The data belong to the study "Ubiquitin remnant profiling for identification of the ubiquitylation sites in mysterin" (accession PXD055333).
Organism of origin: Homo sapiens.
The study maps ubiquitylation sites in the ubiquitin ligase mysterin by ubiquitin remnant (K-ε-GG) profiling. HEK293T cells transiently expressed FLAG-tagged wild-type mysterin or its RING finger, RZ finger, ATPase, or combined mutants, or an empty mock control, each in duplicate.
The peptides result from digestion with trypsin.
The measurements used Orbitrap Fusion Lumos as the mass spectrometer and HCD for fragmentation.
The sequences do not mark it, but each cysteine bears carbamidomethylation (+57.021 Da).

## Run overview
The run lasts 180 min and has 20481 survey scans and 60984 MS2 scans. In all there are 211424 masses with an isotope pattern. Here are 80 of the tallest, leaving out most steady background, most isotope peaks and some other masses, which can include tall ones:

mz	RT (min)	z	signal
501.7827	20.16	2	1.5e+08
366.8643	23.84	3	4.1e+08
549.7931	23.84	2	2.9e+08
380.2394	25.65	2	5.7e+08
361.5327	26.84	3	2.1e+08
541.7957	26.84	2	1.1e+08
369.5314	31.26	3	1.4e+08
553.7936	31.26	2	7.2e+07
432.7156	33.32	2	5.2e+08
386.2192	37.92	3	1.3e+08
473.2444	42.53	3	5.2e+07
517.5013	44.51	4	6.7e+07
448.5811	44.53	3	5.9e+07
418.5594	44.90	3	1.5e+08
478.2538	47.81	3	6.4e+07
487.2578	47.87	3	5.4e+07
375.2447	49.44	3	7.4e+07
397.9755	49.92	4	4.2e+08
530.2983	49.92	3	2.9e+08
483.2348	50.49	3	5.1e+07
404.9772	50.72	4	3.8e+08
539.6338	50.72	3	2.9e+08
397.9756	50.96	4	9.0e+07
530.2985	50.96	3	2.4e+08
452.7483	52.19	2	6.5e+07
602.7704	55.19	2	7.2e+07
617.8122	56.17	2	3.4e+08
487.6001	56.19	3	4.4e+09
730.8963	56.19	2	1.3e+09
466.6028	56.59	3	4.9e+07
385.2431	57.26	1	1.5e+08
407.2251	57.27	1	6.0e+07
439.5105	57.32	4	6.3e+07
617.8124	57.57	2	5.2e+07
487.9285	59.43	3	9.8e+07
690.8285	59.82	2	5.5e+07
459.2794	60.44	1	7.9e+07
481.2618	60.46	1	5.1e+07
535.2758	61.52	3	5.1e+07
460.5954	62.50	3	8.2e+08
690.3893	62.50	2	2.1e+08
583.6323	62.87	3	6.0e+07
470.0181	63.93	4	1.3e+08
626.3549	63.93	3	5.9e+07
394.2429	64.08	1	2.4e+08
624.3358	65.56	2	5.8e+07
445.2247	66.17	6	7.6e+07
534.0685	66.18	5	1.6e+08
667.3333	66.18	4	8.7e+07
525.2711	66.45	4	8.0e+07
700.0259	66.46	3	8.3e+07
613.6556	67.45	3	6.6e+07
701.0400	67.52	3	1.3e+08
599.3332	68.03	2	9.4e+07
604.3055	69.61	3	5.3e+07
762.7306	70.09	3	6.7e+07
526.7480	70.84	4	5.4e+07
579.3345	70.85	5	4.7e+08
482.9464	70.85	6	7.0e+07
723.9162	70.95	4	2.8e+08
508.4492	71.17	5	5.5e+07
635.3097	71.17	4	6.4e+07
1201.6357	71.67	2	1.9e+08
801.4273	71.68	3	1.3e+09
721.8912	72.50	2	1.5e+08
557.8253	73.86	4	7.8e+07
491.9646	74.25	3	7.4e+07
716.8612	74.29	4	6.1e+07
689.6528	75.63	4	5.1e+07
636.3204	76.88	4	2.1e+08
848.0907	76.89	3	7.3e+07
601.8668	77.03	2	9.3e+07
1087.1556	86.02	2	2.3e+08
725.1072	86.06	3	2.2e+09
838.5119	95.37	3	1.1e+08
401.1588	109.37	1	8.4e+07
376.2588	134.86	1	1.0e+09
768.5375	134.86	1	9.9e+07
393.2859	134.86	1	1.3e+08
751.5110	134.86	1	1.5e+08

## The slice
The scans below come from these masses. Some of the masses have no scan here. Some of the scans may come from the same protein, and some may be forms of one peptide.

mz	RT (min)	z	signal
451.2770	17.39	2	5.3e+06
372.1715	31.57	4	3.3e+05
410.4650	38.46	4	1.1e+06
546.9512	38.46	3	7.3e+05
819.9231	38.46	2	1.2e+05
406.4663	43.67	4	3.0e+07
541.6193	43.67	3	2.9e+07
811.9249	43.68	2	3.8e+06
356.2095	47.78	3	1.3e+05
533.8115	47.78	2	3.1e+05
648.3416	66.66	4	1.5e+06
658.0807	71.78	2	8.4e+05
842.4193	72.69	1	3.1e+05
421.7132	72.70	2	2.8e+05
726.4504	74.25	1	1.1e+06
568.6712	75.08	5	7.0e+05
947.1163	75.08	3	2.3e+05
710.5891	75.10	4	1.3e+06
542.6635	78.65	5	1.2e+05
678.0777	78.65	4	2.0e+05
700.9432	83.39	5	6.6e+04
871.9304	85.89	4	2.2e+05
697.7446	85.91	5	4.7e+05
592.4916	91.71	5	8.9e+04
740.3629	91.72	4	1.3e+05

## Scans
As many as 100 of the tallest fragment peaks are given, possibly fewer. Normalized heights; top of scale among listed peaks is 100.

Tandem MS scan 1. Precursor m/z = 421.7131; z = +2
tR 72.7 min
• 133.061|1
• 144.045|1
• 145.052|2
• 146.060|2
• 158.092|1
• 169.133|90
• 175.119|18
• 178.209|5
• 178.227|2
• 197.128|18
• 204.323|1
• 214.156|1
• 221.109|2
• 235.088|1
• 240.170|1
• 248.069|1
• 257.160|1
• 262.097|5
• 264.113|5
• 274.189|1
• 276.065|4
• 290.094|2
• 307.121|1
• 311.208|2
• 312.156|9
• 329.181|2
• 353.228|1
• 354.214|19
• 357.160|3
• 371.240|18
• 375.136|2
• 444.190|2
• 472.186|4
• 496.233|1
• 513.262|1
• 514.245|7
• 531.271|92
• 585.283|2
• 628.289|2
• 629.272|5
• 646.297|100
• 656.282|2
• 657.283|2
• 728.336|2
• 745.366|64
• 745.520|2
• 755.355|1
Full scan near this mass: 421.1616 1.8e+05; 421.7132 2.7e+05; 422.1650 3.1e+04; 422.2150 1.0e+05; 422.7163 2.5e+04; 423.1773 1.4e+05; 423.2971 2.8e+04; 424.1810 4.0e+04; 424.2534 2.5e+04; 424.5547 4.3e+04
Proposed peptides:
- PVDCPVR (99%)
Annotation:
158.092  y(1)-17
169.133  a(2)
175.119  y(1)
197.128  b(2)
248.069  DC-28 internal
257.160  y(2)-17
274.189  y(2)
276.065  DC internal
312.156  b(3)
353.228  y(3)-18
354.214  y(3)-17
357.160  CPV internal
371.240  y(3)
375.136  VDC internal
444.190  a(4)
472.186  b(4)
513.262  y(4)-18
514.245  y(4)-17
531.271  y(4)
628.289  y(5)-18
629.272  y(5)-17
646.297  y(5)
728.336  y(6)-17
745.366  y(6)

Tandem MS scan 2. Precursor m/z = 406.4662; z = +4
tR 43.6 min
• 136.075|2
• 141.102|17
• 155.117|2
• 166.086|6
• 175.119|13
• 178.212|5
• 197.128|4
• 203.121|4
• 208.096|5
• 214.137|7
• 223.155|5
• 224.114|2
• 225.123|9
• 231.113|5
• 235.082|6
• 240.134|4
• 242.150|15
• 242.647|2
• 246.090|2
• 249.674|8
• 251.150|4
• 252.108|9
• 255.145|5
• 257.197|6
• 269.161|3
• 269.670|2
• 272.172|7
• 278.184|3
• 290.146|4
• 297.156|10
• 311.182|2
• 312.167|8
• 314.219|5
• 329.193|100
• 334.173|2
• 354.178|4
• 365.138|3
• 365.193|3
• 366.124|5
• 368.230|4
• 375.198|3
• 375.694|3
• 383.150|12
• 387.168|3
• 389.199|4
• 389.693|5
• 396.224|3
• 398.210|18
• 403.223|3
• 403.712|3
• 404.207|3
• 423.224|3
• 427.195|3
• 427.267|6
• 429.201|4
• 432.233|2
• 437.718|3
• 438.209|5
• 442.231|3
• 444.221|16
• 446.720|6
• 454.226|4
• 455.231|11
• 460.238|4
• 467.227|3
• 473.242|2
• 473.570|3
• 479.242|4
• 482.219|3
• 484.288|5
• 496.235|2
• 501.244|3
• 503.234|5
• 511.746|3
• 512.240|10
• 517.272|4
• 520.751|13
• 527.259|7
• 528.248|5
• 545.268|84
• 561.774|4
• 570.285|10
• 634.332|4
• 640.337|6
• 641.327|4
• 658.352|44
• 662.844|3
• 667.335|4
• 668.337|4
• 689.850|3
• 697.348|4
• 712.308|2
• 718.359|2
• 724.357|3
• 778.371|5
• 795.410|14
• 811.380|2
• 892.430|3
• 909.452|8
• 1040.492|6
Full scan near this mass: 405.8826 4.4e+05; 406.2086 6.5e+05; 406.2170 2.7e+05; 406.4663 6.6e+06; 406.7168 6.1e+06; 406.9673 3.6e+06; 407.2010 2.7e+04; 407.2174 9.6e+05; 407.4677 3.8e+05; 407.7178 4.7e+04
Proposed peptides:
- LQK[GG]VMNHITDGPR (99%)
Annotation:
175.119  y(1)
223.155  HI-28 internal
224.114  NH-28 internal
225.123  b(2)-17
242.150  b(2)
242.647  b(3)(2+)
246.090  MN internal
251.150  HI internal
252.108  NH internal
255.145  y(2)-17
272.172  y(2)
311.182  y(3)-18
312.167  y(3)-17
329.193  y(3)
365.193  NHI internal
383.150  MNH internal
389.199  y(7)-18(2+)
389.693  y(7)-17(2+)
398.210  y(7)(2+)
427.195  y(4)-17
444.221  y(4)
446.720  y(8)-17(2+)
455.231  y(8)(2+)
467.227  HITD internal
482.219  VMNH internal
484.288  b(3)
496.235  MNHI internal
511.746  y(9)-18(2+)
512.240  y(9)-17(2+)
520.751  y(9)(2+)
527.259  y(5)-18
545.268  y(5)
561.774  y(10)-17(2+)
570.285  y(10)(2+)
640.337  y(6)-18
641.327  y(6)-17
658.352  y(6)
667.335  b(11)-18(2+)
795.410  y(7)
892.430  y(8)-17
909.452  y(8)
1040.492  y(9)

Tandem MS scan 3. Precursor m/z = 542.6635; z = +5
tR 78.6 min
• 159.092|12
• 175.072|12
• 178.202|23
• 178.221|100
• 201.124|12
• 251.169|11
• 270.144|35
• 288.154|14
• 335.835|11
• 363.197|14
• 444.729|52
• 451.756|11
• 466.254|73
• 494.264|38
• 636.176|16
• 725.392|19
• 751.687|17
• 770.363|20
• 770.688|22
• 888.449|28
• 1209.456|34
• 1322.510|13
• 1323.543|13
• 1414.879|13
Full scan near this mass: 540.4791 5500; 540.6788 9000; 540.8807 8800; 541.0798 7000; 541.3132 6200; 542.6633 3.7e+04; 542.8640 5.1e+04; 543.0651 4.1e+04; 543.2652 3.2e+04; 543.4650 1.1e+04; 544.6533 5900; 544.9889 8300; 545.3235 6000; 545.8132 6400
Proposed peptides:
- SSLLGSGDWHQYYDIVYMKPHGR (90%)
Annotation:
159.092  imm. W
175.072  b(2)
201.124  SL internal
270.144  b(3)-18
288.154  b(3)
363.197  y(6)(2+)
444.729  y(7)(2+)
466.254  y(4)
494.264  y(8)(2+)
725.392  y(6)
770.363  y(19)(3+)
888.449  y(7)

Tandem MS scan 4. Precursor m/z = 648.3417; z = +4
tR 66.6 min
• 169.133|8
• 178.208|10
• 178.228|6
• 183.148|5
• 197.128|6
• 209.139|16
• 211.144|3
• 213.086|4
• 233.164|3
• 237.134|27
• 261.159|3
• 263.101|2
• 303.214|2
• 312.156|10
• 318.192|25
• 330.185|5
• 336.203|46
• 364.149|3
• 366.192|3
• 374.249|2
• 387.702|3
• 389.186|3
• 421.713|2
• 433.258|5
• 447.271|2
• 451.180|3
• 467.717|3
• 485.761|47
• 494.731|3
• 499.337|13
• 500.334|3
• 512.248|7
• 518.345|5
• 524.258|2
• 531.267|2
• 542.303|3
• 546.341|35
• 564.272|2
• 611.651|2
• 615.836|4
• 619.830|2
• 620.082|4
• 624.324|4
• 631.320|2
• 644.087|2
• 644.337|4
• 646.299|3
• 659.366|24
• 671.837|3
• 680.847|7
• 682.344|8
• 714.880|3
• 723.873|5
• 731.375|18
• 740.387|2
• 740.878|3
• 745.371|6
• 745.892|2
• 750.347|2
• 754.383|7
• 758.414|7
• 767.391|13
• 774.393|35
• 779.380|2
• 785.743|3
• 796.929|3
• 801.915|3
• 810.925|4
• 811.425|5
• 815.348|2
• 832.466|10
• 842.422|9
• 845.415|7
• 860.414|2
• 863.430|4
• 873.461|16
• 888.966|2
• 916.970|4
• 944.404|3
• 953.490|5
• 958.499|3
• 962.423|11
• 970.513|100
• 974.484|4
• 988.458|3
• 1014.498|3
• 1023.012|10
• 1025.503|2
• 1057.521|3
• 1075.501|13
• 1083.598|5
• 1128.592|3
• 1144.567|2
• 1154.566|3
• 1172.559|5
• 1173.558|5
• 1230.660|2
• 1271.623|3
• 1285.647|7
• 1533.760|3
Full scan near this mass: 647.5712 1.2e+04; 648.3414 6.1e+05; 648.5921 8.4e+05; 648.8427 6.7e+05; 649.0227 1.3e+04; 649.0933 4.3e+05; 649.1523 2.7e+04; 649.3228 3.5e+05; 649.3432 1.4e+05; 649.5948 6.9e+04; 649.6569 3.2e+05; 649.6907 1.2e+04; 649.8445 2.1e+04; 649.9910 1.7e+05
Against scan 1, the neutral mass is about 1747.93 Da heavier. The peaks in common include scan 1's y(4), y(5) and y(6).
Proposed peptides:
- K[GG]HVVPLPDGKSTDFLPVDCPVR (50%)
- KHVVPLPDGK[GG]STDFLPVDCPVR (40%)
Localization is not certain.
Annotation for the leading candidate:
421.713  y(7)(2+)
531.267  y(4)
644.087  prec-17(4+)
644.337  prec-17(4+) M+1
646.299  y(5)
745.371  y(6)
767.391  y(13)(2+)
842.422  y(7)
958.499  y(17)(2+)
1533.760  y(13)

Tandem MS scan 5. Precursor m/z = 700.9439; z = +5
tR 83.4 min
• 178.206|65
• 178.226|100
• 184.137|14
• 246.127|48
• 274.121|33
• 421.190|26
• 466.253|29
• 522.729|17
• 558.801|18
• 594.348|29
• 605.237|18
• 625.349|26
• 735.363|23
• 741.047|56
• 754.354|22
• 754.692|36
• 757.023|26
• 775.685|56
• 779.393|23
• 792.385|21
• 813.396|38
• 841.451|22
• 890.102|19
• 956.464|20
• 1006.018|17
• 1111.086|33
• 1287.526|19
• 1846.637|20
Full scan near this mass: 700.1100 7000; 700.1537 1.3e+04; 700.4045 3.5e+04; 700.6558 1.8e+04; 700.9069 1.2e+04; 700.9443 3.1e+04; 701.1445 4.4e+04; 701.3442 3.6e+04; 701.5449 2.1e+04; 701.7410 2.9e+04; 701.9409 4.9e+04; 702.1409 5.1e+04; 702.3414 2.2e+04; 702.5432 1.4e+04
Proposed peptides:
- CLFIK[GG]SSLLGSGDWHQYYDIVYM[Oxidation]KPHGR (90%)
Annotation:
246.127  a(2)
274.121  b(2)
421.190  b(3)
466.253  y(4)
558.801  y(9)(2+)
594.348  y(5)
775.685  y(19)(3+)
779.393  y(12)(2+)
813.396  y(20)(3+)

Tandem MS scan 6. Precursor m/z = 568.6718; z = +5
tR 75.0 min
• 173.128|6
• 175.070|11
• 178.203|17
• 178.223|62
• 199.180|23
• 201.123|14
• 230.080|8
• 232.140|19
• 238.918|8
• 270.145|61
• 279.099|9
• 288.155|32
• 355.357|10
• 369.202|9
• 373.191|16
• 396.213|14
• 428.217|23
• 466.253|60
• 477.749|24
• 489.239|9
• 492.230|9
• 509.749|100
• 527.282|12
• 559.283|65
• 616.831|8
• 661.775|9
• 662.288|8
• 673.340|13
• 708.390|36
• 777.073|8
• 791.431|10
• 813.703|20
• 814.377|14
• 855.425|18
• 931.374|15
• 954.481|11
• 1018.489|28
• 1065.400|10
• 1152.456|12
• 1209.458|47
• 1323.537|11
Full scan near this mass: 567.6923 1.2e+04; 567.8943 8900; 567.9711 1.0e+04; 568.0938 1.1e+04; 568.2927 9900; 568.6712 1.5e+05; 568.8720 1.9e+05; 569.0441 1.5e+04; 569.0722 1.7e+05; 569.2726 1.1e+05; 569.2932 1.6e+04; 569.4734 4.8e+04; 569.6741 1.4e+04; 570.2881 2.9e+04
Relative to scan 3, this peptide measures about 130.04 Da heavier. The peaks in common include scan 3's b(2), b(3) and y(4). Shifted by that mass, divided by the ion's charge: that scan's y(6) to 855.425, y(6)(2+) to 428.217, y(7) to 1018.489, y(7)(2+) to 509.749, y(8)(2+) to 559.283.
Proposed peptides:
- SSLLGSGDWHQYYDIVYM[Oxidation]K[GG]PHGR (99%)
Annotation:
173.128  SL-28 internal
175.070  b(2)
201.123  SL internal
232.140  y(2)
270.145  b(3)-18
279.099  YD internal
288.155  b(3)
369.202  y(3)
373.191  y(8)(3+)
428.217  y(6)(2+)
466.253  y(4)
477.749  y(7)-64(2+)
509.749  y(7)(2+)
527.282  b(6)-18
559.283  y(8)(2+)
673.340  y(10)(2+)
708.390  y(5)
791.431  y(6)-64
813.703  y(19)(3+)
855.425  y(6)
1018.489  y(7)

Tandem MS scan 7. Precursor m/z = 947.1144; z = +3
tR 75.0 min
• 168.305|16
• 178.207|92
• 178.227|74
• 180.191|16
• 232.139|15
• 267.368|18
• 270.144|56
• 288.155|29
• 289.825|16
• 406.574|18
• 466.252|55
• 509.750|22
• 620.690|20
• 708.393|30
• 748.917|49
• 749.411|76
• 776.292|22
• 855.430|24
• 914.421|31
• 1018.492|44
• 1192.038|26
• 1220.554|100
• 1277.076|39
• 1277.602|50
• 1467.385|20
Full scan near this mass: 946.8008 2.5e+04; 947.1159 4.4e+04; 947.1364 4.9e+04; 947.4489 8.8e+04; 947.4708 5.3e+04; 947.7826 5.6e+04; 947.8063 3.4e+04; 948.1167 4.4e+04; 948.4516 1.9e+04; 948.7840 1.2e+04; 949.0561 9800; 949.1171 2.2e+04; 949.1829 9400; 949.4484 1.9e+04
Same neutral mass as scan 6, at another charge and at about the same time. Shared peaks include that scan's b(3), y(2), y(4), y(5), y(6), y(7) and y(7)(2+).
Proposed peptides:
- SSLLGSGDWHQYYDIVYM[Oxidation]K[GG]PHGR (90%)
Annotation:
232.139  y(2)
270.144  b(3)-18
288.155  b(3)
466.252  y(4)
509.750  y(7)(2+)
708.393  y(5)
855.430  y(6)
1018.492  y(7)

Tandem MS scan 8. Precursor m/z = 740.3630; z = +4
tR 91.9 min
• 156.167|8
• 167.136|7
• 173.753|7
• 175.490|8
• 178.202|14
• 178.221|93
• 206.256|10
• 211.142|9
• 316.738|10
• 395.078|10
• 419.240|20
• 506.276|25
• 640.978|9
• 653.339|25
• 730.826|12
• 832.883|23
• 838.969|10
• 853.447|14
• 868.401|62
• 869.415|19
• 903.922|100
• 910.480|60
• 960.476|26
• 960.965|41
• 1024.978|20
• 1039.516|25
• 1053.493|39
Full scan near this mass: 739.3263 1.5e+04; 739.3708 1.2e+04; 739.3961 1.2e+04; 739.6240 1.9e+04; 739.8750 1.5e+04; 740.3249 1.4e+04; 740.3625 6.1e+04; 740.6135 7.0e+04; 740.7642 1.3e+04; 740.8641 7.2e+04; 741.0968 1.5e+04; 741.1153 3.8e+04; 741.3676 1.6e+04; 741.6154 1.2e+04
Proposed peptides:
- HK[GG]DAWRQPEDTWAALEGLSFSPFR (90%)
Annotation:
419.240  y(3)
506.276  y(4)
653.339  y(5)
730.826  b(11)-18(2+)
832.883  b(12)(2+)
853.447  y(7)
868.401  b(13)(2+)
903.922  b(14)(2+)
910.480  y(8)
960.476  b(15)(2+)
1024.978  b(16)(2+)
1039.516  y(9)
1053.493  b(17)(2+)

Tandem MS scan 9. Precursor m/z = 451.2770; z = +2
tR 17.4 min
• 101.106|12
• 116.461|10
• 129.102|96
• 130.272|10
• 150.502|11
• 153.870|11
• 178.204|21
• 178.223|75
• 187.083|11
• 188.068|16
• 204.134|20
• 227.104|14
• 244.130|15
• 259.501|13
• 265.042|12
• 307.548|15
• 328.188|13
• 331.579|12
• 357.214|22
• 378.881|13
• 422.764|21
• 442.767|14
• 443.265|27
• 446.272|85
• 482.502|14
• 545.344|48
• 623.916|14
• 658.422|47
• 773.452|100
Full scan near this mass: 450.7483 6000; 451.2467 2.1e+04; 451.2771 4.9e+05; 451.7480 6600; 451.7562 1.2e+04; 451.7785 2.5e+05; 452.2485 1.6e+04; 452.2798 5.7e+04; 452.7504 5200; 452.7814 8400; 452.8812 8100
Proposed peptides:
- KDLVK[GG]GK (80%)
- KDLVKGK[GG] (15%)
Localization is not certain.
Annotation for the leading candidate:
101.106  a(1)
129.102  y(1)-18
204.134  y(2)
227.104  b(2)-17
244.130  b(2)
328.188  DLV internal
357.214  b(3)
442.767  prec-17(2+)
446.272  y(3)
545.344  y(4)
658.422  y(5)
773.452  y(6)

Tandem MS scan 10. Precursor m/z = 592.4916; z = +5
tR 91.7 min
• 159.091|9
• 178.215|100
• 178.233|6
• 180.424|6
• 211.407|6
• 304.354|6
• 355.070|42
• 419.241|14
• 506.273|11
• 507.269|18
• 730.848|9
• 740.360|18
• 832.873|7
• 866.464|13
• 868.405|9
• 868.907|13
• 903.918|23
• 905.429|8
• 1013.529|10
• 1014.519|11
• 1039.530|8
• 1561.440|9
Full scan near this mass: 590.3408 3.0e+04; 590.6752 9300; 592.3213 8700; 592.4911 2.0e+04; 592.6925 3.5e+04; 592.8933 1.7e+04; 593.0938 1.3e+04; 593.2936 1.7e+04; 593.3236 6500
The same neutral mass as scan 8, in a different charge state and at about the same time. Shared peaks include that scan's b(12)(2+), b(13)(2+), b(14)(2+), y(3), y(4) and y(9).
Proposed peptides:
- HK[GG]DAWRQPEDTWAALEGLSFSPFR (90%)
Annotation:
159.091  imm. W
419.241  y(3)
506.273  y(4)
730.848  b(11)-18(2+)
740.360  y(6)
832.873  b(12)(2+)
868.405  b(13)(2+)
868.907  b(13)(2+) M+1
903.918  b(14)(2+)
1039.530  y(9)

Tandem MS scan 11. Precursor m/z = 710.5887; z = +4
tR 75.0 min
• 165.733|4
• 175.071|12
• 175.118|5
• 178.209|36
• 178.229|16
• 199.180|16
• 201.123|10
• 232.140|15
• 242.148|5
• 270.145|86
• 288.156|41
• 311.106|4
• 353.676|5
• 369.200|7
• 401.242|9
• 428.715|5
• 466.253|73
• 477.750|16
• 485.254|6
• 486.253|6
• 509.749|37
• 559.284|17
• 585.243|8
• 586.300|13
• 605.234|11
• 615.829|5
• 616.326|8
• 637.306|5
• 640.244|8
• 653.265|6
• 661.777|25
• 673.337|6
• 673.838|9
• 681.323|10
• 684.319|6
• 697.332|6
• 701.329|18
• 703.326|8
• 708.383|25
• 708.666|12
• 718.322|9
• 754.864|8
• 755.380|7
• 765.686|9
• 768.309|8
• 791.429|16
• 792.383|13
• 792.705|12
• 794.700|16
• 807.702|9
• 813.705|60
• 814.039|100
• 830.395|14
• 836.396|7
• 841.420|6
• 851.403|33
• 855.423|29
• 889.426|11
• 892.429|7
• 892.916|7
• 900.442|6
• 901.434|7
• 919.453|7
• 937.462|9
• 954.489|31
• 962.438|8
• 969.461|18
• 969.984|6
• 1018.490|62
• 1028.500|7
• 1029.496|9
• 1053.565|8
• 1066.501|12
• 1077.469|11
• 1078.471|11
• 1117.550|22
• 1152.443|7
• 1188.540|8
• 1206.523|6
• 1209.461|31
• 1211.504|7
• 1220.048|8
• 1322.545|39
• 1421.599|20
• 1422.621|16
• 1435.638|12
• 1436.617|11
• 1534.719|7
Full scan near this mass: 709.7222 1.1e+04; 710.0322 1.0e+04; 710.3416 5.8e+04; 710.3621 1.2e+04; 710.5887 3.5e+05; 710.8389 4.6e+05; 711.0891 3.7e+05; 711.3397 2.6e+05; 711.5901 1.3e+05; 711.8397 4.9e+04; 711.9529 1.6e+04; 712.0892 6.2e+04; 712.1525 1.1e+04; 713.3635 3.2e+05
The same neutral mass as scan 6, at another charge and at about the same time. Recurring here: scan 6's y(4), y(5), y(6), y(7), y(7)(2+), y(8)(2+), y(10)(2+) and y(19)(3+).
Proposed peptides:
- SSLLGSGDWHQYYDIVYM[Oxidation]K[GG]PHGR (99%)
Annotation:
175.071  b(2)
175.118  y(1)
201.123  SL internal
232.140  y(2)
270.145  b(3)-18
288.156  b(3)
311.106  YM[Oxidation] internal
369.200  y(3)
401.242  b(4)
466.253  y(4)
477.750  y(7)-64(2+)
509.749  y(7)(2+)
559.284  y(8)(2+)
615.829  y(9)(2+)
673.337  y(10)(2+)
673.838  y(10)(2+) M+1
708.383  y(5)
754.864  y(11)(2+)
765.686  y(17)(3+)
791.429  y(6)-64
794.700  y(18)(3+)
813.705  y(19)(3+)
814.039  y(19)(3+) M+1
836.396  y(12)(2+)
851.403  y(20)(3+)
855.423  y(6)
900.442  y(13)(2+)
954.489  y(7)-64
1018.490  y(7)
1053.565  y(8)-64
1117.550  y(8)
1220.048  y(19)(2+)

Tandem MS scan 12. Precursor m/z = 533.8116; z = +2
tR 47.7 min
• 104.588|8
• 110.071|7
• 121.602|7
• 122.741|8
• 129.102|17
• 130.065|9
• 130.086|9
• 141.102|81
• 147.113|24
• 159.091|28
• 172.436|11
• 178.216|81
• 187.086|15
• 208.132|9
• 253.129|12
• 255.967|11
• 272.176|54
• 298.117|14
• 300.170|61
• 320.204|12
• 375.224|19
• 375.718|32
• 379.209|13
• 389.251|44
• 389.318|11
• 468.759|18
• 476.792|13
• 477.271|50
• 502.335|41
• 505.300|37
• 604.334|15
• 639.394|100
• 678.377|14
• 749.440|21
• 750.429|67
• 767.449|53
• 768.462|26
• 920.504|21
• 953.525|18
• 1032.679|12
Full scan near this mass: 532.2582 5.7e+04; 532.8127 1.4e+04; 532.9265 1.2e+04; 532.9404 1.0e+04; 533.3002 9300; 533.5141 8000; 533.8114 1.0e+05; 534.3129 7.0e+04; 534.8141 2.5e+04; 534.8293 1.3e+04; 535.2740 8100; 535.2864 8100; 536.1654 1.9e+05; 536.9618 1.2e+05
Proposed peptides:
- LWQHLK[GG]K (99%)
Annotation:
110.071  imm. H
129.102  y(1)-18
130.086  y(1)-17
147.113  y(1)
159.091  imm. W
272.176  a(2)
300.170  b(2)
320.204  y(4)(2+)
375.718  y(5)-17(2+)
379.209  QHL internal
389.251  y(2)
468.759  y(6)-17(2+)
477.271  y(6)(2+)
502.335  y(3)
639.394  y(4)
678.377  b(5)
750.429  y(5)-17
767.449  y(5)
920.504  b(6)
953.525  y(6)

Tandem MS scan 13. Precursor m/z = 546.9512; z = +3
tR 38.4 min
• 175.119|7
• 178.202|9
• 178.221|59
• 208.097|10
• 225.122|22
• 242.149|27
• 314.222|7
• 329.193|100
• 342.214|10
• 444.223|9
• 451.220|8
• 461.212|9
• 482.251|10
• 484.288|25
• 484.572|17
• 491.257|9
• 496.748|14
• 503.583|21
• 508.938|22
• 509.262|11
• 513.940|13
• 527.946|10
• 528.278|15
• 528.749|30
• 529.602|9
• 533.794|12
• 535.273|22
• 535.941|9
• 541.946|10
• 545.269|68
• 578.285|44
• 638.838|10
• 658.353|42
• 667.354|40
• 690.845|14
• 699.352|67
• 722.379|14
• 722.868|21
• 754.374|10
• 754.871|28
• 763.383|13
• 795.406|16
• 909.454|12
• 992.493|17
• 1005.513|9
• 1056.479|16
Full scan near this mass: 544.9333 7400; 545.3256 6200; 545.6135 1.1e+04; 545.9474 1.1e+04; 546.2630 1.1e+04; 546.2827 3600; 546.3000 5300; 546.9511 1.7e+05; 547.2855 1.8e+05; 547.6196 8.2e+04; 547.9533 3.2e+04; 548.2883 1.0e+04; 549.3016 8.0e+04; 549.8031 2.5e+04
Compared with scan 2, this peptide measures about 16.00 Da heavier. Shared peaks include that scan's b(3), y(1), y(3), y(4), y(5), y(6), y(7) and y(8). Moved by the same mass, divided by the ion's charge: that scan's y(9) to 1056.479, y(9)(2+) to 528.749, y(10)(2+) to 578.285.
Proposed peptides:
- LQK[GG]VM[Oxidation]NHITDGPR (99%)
Annotation:
175.119  y(1)
225.122  b(2)-17
242.149  b(2)
329.193  y(3)
342.214  K[GG]V internal
444.223  y(4)
482.251  b(7)-18(2+)
484.288  b(3)
491.257  b(7)(2+)
496.748  y(9)-64(2+)
528.749  y(9)(2+)
545.269  y(5)
578.285  y(10)(2+)
658.353  y(6)
667.354  y(11)-64(2+)
690.845  y(11)-17(2+)
699.352  y(11)(2+)
754.374  y(12)-18(2+)
754.871  y(12)-17(2+)
763.383  y(12)(2+)
795.406  y(7)
909.454  y(8)
992.493  y(9)-64
1056.479  y(9)

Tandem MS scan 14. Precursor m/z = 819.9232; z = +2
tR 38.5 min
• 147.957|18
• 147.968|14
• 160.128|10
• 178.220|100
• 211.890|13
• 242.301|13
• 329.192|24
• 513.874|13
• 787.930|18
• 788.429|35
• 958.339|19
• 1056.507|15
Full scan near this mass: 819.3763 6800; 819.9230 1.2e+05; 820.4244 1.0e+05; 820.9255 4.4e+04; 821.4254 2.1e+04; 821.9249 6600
Proposed peptides:
- LQK[GG]VM[Oxidation]NHITDGPR (60%)
- other (40%)
Annotation:
329.192  y(3)
1056.507  y(9)

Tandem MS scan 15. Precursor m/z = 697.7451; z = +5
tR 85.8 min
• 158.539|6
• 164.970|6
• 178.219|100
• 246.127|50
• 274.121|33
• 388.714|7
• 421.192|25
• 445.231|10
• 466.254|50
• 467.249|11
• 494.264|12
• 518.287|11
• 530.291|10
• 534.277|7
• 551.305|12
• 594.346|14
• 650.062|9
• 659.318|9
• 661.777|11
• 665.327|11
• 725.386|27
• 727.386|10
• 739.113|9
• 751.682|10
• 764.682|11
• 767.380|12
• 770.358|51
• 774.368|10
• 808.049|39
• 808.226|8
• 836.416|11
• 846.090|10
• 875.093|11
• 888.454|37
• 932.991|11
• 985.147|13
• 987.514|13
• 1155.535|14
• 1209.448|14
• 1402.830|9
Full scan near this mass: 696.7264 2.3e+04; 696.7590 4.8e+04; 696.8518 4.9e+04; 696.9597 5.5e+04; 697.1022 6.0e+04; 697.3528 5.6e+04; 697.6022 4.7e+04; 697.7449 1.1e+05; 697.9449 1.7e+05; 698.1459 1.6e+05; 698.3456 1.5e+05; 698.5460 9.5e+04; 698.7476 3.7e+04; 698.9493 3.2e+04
Relative to scan 5, the neutral mass is about 15.99 Da lighter. Recurring here: that scan's b(2), b(3), y(4) and y(5). Shifted by that mass, divided by the ion's charge: that scan's y(19)(3+) to 770.358, y(20)(3+) to 808.049.
Proposed peptides:
- CLFIK[GG]SSLLGSGDWHQYYDIVYMKPHGR (90%)
Annotation:
246.127  a(2)
274.121  b(2)
388.714  b(5)(2+)
421.192  b(3)
466.254  y(4)
494.264  y(8)(2+)
530.291  IK[GG]SS internal
534.277  b(4)
594.346  y(5)
725.386  y(6)
770.358  y(19)(3+)
808.049  y(20)(3+)
888.454  y(7)
987.514  y(8)

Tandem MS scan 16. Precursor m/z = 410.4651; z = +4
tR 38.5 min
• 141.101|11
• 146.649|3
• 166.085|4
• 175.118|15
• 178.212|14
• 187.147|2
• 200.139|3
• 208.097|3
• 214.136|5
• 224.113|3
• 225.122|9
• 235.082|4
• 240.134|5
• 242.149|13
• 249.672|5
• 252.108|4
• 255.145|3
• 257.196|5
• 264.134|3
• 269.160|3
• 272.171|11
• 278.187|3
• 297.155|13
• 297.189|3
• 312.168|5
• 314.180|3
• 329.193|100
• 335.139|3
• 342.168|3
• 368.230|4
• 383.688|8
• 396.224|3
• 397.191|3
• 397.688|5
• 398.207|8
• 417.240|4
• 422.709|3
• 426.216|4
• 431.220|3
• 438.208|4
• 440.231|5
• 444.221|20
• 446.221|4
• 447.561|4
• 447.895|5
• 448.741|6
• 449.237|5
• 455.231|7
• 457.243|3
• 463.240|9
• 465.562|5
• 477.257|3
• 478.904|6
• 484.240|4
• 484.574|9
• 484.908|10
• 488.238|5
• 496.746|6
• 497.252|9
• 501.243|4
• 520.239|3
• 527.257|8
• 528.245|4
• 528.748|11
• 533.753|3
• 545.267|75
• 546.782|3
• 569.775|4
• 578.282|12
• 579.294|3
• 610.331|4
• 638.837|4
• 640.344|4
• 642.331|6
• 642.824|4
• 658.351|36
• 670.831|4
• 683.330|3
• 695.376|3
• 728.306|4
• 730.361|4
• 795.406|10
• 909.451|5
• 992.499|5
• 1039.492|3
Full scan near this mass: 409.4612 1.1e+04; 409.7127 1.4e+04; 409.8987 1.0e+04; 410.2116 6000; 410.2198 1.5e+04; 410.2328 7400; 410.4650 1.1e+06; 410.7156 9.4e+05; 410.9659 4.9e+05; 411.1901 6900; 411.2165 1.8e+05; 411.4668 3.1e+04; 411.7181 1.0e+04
Same neutral mass as scan 13, in a different charge state and at about the same time. Shared peaks include scan 13's y(3), y(4), y(5), y(6), y(7), y(8), y(9)(2+) and y(10)(2+).
Proposed peptides:
- LQK[GG]VM[Oxidation]NHITDGPR (99%)
Annotation:
175.118  y(1)
224.113  NH-28 internal
225.122  b(2)-17
242.149  b(2)
252.108  NH internal
255.145  y(2)-17
264.134  y(5)-18(2+)
272.171  y(2)
312.168  y(3)-17
329.193  y(3)
398.207  y(7)(2+)
426.216  y(4)-18
444.221  y(4)
446.221  y(8)-18(2+)
455.231  y(8)(2+)
496.746  y(9)-64(2+)
520.239  y(9)-17(2+)
527.257  y(5)-18
528.245  y(5)-17
528.748  y(9)(2+)
545.267  y(5)
569.775  y(10)-17(2+)
578.282  y(10)(2+)
640.344  y(6)-18
658.351  y(6)
795.406  y(7)
909.451  y(8)

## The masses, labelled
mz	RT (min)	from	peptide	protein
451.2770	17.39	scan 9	KDLVK[GG]GK (site uncertain)	RNF213
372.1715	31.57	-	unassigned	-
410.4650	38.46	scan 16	LQK[GG]VM[Oxidation]NHITDGPR	RNF213
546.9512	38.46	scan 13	LQK[GG]VM[Oxidation]NHITDGPR	RNF213
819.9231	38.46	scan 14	LQK[GG]VM[Oxidation]NHITDGPR (uncertain)	RNF213, if the peptide is right
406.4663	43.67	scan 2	LQK[GG]VMNHITDGPR	RNF213
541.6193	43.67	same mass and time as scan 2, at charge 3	LQK[GG]VMNHITDGPR	RNF213
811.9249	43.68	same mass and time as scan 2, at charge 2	LQK[GG]VMNHITDGPR	RNF213
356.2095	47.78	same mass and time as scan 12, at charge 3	LWQHLK[GG]K	RNF213
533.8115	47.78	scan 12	LWQHLK[GG]K	RNF213
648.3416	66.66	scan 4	K[GG]HVVPLPDGKSTDFLPVDCPVR (site uncertain)	RNF213
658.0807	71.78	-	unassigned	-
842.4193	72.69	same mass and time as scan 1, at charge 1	PVDCPVR	RNF213
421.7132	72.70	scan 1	PVDCPVR	RNF213
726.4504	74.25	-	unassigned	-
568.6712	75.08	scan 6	SSLLGSGDWHQYYDIVYM[Oxidation]K[GG]PHGR	RNF213
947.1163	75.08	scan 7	SSLLGSGDWHQYYDIVYM[Oxidation]K[GG]PHGR	RNF213
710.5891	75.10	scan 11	SSLLGSGDWHQYYDIVYM[Oxidation]K[GG]PHGR	RNF213
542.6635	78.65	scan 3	SSLLGSGDWHQYYDIVYMKPHGR	RNF213
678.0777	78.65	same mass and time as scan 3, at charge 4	SSLLGSGDWHQYYDIVYMKPHGR	RNF213
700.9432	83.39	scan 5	CLFIK[GG]SSLLGSGDWHQYYDIVYM[Oxidation]KPHGR	RNF213
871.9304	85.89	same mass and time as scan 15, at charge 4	CLFIK[GG]SSLLGSGDWHQYYDIVYMKPHGR	RNF213
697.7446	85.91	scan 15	CLFIK[GG]SSLLGSGDWHQYYDIVYMKPHGR	RNF213
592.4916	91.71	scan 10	HK[GG]DAWRQPEDTWAALEGLSFSPFR	RNF213
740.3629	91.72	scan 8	HK[GG]DAWRQPEDTWAALEGLSFSPFR	RNF213

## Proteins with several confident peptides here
- Scans 1, 2, 3, 4, 5, 6, 7, 8, 9, 10, 11, 12, 13, 15 and 16: 8 peptides of E3 ubiquitin-protein ligase RNF213 (RNF213, Q63HN8). These scans cover residues 479-526, 590-617 and 708-731 of its 5207 residues. Scan 14 may belong here too.